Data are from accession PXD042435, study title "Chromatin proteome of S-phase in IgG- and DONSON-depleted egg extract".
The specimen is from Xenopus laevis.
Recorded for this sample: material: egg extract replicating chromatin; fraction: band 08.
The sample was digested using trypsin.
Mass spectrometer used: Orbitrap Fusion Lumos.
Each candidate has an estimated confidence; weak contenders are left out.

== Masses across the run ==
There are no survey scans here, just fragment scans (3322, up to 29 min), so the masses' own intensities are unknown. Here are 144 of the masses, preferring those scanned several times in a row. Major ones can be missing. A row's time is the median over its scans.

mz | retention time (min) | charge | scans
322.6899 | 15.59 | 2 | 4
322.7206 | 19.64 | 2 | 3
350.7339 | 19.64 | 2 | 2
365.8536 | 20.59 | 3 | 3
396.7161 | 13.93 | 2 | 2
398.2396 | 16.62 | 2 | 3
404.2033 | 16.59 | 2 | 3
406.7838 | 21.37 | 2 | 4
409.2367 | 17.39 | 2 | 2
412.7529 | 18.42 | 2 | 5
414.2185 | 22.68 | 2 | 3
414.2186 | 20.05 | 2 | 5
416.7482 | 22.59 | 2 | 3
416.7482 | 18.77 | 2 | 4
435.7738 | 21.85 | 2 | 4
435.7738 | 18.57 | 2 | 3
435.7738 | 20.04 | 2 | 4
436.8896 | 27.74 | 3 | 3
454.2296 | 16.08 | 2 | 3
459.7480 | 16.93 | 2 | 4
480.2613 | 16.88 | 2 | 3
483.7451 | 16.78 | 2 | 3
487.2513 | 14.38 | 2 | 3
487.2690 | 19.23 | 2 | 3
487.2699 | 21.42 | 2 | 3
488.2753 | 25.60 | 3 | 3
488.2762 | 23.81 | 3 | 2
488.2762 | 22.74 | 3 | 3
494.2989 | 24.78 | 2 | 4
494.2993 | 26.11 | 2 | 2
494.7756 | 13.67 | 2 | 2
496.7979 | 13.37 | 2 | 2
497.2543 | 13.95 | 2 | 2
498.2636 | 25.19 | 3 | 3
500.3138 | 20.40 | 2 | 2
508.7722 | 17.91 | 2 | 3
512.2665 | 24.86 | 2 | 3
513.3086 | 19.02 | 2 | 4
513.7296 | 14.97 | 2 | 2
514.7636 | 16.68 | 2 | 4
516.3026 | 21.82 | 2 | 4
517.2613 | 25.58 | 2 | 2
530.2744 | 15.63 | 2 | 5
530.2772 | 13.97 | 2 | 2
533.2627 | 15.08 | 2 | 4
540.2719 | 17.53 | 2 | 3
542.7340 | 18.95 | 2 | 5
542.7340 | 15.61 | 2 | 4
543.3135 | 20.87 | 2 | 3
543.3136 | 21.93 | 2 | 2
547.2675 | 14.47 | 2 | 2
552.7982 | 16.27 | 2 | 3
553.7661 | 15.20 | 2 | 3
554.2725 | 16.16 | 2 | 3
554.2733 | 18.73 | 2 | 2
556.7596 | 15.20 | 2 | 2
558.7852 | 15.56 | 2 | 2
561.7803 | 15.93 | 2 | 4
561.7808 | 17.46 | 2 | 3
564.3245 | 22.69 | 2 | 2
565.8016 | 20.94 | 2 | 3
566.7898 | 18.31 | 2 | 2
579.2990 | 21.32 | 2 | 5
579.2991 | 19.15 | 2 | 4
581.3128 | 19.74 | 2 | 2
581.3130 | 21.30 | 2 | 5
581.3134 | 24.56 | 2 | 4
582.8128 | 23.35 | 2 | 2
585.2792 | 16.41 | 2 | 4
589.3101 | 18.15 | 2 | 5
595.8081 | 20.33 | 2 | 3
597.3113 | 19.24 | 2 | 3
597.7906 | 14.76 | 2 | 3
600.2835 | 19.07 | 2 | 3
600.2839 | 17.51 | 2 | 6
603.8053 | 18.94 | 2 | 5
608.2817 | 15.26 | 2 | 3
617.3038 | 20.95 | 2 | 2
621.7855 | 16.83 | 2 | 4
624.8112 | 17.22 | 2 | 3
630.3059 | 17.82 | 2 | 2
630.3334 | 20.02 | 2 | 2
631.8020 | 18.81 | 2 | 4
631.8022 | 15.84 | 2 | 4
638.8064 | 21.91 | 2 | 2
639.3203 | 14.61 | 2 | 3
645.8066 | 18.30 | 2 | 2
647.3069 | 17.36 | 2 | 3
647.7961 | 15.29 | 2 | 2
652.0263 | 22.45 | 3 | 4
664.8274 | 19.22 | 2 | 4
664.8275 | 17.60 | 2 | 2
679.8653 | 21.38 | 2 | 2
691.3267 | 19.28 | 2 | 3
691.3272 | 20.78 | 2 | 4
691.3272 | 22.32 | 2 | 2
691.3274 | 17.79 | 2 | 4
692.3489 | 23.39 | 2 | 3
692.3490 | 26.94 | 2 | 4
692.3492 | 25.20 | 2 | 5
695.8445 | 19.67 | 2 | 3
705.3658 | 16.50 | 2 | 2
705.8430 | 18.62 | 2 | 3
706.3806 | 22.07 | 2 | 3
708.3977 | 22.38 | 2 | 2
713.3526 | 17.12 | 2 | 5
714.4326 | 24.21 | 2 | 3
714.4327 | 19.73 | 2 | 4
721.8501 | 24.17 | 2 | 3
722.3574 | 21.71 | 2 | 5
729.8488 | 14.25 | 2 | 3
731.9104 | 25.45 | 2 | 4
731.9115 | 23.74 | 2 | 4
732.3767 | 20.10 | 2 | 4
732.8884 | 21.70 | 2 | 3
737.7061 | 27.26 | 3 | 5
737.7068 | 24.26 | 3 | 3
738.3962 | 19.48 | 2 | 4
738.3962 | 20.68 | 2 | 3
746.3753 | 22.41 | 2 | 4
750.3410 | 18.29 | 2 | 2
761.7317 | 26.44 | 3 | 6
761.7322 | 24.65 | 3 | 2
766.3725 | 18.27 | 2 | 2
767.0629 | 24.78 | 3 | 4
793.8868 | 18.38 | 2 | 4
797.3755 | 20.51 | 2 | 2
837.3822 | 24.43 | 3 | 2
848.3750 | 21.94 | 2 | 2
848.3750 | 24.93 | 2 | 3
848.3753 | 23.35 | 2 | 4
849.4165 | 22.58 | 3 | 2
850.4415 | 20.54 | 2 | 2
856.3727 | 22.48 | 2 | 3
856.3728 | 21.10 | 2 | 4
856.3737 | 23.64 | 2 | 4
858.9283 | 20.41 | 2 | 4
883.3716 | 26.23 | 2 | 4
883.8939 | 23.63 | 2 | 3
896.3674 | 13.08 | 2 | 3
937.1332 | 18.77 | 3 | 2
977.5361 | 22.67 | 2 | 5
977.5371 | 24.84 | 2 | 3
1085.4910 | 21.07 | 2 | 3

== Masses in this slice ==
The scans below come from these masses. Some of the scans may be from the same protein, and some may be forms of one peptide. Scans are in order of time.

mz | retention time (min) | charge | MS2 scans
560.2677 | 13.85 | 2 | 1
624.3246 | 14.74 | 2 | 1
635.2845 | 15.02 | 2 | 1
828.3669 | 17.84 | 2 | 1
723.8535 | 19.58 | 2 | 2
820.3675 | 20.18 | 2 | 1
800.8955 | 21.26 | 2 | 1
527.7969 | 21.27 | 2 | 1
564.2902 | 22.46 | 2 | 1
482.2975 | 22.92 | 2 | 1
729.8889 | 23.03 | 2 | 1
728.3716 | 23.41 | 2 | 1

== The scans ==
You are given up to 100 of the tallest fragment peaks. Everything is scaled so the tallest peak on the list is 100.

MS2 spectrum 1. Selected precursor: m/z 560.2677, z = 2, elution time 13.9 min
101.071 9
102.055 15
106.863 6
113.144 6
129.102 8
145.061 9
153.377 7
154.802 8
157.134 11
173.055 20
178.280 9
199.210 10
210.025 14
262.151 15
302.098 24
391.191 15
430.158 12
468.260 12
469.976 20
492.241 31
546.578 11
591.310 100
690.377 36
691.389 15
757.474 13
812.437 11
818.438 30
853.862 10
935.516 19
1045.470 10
Suggested sequence: DGEQVVTESR
P(correct): 99%
Annotation: [(101.071, "Q immonium"), (102.055, "E immonium"), (145.061, "a2"), (173.055, "b2"), (262.151, "y2"), (302.098, "b3"), (391.191, "y3"), (430.158, "b4"), (492.241, "y4"), (591.310, "y5"), (690.377, "y6"), (818.438, "y7")]

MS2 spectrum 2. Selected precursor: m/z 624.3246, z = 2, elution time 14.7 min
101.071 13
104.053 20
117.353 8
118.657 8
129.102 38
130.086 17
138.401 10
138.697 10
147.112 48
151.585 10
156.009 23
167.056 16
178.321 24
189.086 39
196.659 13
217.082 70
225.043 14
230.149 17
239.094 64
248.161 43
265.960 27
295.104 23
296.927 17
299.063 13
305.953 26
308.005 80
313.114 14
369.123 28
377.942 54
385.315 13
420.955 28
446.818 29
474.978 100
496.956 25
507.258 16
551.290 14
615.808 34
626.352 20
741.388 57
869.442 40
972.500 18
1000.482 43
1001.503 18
Suggested sequence: RLEVQDQMTK
P(correct): 99%
Annotation: [(101.071, "Q immonium"), (104.053, "M immonium"), (129.102, "y1-H2O"), (130.086, "y1-NH3"), (147.112, "y1"), (230.149, "y2-H2O"), (248.161, "y2"), (507.258, "y4"), (615.808, "prec-NH3++"), (626.352, "b5"), (741.388, "b6"), (869.442, "b7"), (1000.482, "b8")]

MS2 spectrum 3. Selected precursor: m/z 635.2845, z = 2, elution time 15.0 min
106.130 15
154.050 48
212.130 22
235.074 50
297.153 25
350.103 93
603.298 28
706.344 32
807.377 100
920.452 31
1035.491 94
Suggested sequence: SM[Oxidation]DITEDTVSR
P(correct): 90%
Annotation: [(235.074, "b2"), (350.103, "b3"), (706.344, "y6"), (807.377, "y7"), (920.452, "y8"), (1035.491, "y9")]

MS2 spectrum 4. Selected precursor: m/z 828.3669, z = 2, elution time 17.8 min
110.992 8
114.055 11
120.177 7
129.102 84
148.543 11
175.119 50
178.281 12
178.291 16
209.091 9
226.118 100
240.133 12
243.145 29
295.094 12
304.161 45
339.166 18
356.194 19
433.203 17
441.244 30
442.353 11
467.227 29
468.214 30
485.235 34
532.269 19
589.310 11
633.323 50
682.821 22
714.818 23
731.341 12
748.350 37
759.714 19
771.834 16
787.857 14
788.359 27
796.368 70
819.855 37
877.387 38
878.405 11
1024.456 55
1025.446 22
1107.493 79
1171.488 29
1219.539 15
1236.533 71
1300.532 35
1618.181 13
Suggested sequence: [Acetyl]-ANKEM[Oxidation]FEDTVEER
P(correct): 99%
Annotation: [(114.055, "b1"), (175.119, "y1"), (243.145, "internal NK"), (304.161, "y2"), (339.166, "b3-NH3"), (356.194, "b3"), (433.203, "y3"), (467.227, "b4-H2O"), (485.235, "b4"), (532.269, "y4"), (633.323, "y5"), (682.821, "y11-CH4SO++"), (714.818, "y11++"), (748.350, "y6"), (771.834, "y12++"), (796.368, "prec-CH4SO++"), (819.855, "prec-NH3++"), (877.387, "y7"), (1024.456, "y8"), (1107.493, "y9-CH4SO"), (1171.488, "y9"), (1236.533, "y10-CH4SO"), (1300.532, "y10")]

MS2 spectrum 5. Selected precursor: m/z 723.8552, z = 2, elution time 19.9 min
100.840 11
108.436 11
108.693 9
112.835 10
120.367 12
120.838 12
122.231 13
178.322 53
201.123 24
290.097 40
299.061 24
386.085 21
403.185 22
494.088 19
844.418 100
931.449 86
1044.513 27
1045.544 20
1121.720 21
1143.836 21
Suggested sequence: SSDLLSPADSEAVR
P(correct): 85%
Lower-ranked matches: another sequence or form, 15%
Annotation: [(201.123, "internal LS"), (290.097, "b3"), (403.185, "b4"), (844.418, "y8"), (931.449, "y9"), (1044.513, "y10")]

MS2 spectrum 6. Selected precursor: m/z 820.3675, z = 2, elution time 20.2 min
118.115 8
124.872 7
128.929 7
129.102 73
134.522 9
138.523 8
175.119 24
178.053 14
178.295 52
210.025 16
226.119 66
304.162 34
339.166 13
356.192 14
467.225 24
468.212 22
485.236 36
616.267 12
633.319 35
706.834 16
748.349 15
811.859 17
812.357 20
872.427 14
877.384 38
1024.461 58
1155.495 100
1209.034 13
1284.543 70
Against scan 4, this peptide measures about 16.00 Da lighter. Shared peaks include scan 4's b3, b4, y1, y2, y5, y6, y7 and y8. Moved by the same mass, divided by the ion's charge: scan 4's y9 to 1155.495, y10 to 1284.543, y11++ to 706.834.
Suggested sequence: [Acetyl]-ANKEMFEDTVEER
P(correct): 99%
Annotation: [(175.119, "y1"), (304.162, "y2"), (339.166, "b3-NH3"), (356.192, "b3"), (467.225, "b4-H2O"), (468.212, "b4-NH3"), (485.236, "b4"), (616.267, "b5"), (633.319, "y5"), (706.834, "y11++"), (748.349, "y6"), (811.859, "prec-NH3++"), (812.357, "prec-NH3++ M+1"), (877.384, "y7"), (1024.461, "y8"), (1155.495, "y9"), (1284.543, "y10")]

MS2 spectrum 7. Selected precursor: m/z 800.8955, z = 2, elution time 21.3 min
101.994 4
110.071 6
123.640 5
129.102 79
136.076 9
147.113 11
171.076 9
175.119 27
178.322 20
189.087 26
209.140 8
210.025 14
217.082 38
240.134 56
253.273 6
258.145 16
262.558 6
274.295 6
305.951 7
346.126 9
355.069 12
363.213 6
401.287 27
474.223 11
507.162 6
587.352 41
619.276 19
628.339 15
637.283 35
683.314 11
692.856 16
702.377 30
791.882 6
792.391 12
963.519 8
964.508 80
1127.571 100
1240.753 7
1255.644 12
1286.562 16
Suggested sequence: SEEKYYVDADLLR
P(correct): 99%
Annotation: [(136.076, "Y immonium"), (175.119, "y1"), (189.087, "a2"), (217.082, "b2"), (240.134, "internal EK-H2O"), (258.145, "internal EK"), (346.126, "b3"), (401.287, "y3"), (474.223, "b4"), (587.352, "y5"), (619.276, "b5-H2O"), (628.339, "y10++"), (637.283, "b5"), (692.856, "y11++"), (702.377, "y6"), (791.882, "prec-H2O++"), (792.391, "prec-NH3++"), (964.508, "y8"), (1127.571, "y9")]

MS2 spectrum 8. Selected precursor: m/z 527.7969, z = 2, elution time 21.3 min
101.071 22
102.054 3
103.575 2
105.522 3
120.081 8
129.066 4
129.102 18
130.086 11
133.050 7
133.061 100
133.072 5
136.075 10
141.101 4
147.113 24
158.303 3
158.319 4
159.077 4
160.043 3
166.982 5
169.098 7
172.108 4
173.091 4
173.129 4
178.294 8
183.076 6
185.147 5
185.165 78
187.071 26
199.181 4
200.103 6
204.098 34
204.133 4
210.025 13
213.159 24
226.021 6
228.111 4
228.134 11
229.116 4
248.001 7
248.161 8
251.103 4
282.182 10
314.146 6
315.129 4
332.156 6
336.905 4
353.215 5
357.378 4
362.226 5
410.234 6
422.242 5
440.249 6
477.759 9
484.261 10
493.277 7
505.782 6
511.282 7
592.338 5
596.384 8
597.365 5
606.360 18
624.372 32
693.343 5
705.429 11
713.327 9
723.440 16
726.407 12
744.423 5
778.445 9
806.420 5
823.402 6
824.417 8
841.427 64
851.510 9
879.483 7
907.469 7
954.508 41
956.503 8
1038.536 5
Suggested sequence: APLAGTIVQAN
P(correct): 99%
Annotation: [(101.071, "Q immonium"), (133.061, "y1"), (141.101, "a2"), (169.098, "b2"), (187.071, "y2-NH3"), (204.098, "y2"), (282.182, "b3"), (314.146, "y3-H2O"), (315.129, "y3-NH3"), (332.156, "y3"), (353.215, "b4"), (410.234, "b5"), (440.249, "internal PLAGT"), (493.277, "b6-H2O"), (511.282, "b6"), (606.360, "b7-H2O"), (624.372, "b7"), (705.429, "b8-H2O"), (723.440, "b8"), (851.510, "b9")]

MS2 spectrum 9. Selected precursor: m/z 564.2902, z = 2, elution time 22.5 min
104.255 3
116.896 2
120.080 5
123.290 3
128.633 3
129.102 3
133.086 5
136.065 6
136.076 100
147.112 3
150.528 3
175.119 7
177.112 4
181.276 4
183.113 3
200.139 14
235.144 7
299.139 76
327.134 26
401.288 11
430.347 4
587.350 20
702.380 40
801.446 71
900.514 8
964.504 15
Against scan 7, this peptide measures about 473.21 Da lighter. Shared peaks include scan 7's y1, y3, y5, y6 and y8.
Suggested sequence: YYVDADLLR
P(correct): 99%
Annotation: [(136.076, "Y immonium"), (175.119, "y1"), (299.139, "a2"), (327.134, "b2"), (401.288, "y3"), (587.350, "y5"), (702.380, "y6"), (801.446, "y7"), (964.504, "y8")]

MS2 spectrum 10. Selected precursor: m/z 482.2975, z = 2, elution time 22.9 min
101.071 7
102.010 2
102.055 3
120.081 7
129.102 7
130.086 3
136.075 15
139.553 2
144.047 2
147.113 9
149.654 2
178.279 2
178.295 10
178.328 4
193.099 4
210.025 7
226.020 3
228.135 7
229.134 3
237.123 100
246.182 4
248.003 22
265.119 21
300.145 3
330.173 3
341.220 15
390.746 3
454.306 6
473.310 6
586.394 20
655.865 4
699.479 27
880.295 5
Suggested sequence: TYILNLVK
P(correct): 99%
Annotation: [(129.102, "y1-H2O"), (130.086, "y1-NH3"), (136.075, "Y immonium"), (147.113, "y1"), (228.135, "internal LN"), (237.123, "a2"), (246.182, "y2"), (265.119, "b2"), (341.220, "internal ILN"), (454.306, "internal ILNL"), (473.310, "y4"), (586.394, "y5"), (699.479, "y6")]

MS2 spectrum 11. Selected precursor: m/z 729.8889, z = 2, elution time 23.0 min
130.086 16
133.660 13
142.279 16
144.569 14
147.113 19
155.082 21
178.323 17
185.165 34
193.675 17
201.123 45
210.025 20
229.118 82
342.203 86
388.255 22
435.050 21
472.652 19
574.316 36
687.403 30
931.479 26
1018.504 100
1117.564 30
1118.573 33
Suggested sequence: LDIVSEDIGELQK
P(correct): 99%
Annotation: [(130.086, "y1-NH3"), (147.113, "y1"), (201.123, "a2"), (229.118, "b2"), (342.203, "b3"), (388.255, "y3"), (574.316, "y5"), (687.403, "y6"), (931.479, "y8"), (1018.504, "y9"), (1117.564, "y10"), (1118.573, "y10 M+1")]

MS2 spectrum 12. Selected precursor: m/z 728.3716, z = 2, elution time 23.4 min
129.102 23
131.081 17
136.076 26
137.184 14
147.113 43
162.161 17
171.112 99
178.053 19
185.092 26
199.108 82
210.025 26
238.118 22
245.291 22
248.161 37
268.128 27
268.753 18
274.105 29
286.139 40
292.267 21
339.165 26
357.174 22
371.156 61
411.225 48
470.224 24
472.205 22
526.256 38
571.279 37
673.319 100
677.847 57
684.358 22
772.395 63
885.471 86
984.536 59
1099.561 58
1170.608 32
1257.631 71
Suggested sequence: TPSADVLVFDYTK
P(correct): 99%
Annotation: [(129.102, "y1-H2O"), (136.076, "Y immonium"), (147.113, "y1"), (171.112, "a2"), (185.092, "internal PS"), (199.108, "b2"), (248.161, "y2"), (268.128, "b3-H2O"), (274.105, "internal SAD"), (286.139, "b3"), (339.165, "b4-H2O"), (357.174, "b4"), (371.156, "internal PSAD"), (411.225, "y3"), (470.224, "internal PSADV"), (472.205, "b5"), (526.256, "y4"), (571.279, "b6"), (673.319, "y5"), (677.847, "y12++"), (684.358, "b7"), (772.395, "y6"), (885.471, "y7"), (984.536, "y8"), (1099.561, "y9"), (1170.608, "y10"), (1257.631, "y11")]

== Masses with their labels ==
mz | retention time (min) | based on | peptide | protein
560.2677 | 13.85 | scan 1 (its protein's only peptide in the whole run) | DGEQVVTESR | prph (rests on one peptide)
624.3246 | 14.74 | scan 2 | RLEVQDQMTK | nup54.L
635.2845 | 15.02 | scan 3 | SM[Oxidation]DITEDTVSR | zc3hc1
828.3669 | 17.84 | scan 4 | [Acetyl]-ANKEM[Oxidation]FEDTVEER | rbbp7
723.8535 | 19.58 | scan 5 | SSDLLSPADSEAVR | zc3hc1
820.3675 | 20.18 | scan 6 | [Acetyl]-ANKEMFEDTVEER | rbbp7
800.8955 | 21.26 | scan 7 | SEEKYYVDADLLR | nup54.L
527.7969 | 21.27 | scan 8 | APLAGTIVQAN | nup62.L
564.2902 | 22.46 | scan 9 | YYVDADLLR | nup54.L
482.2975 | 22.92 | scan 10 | TYILNLVK | cct4.S
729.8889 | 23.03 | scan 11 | LDIVSEDIGELQK | nup54.L
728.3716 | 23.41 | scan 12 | TPSADVLVFDYTK | rbbp7

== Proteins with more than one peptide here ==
- Scans 2, 7, 9 and 11: 4 peptides of 54 kDa nucleoporin (nup54.L, A0A8J1N0I9). These scans cover residues 415-424, 430-442 and 528-540 of its 586 residues.
- Scans 3 and 5: 2 peptides of Zinc finger C3HC-type protein 1-like (zc3hc1, Q6P7H4). These scans cover residues 199-209 and 334-347 of its 477 residues.
- Scans 4, 6 and 12: 2 peptides of Histone-binding protein RBBP7 (rbbp7, Q8AVH1). These scans cover residues 2-14 and 143-155 of its 425 residues.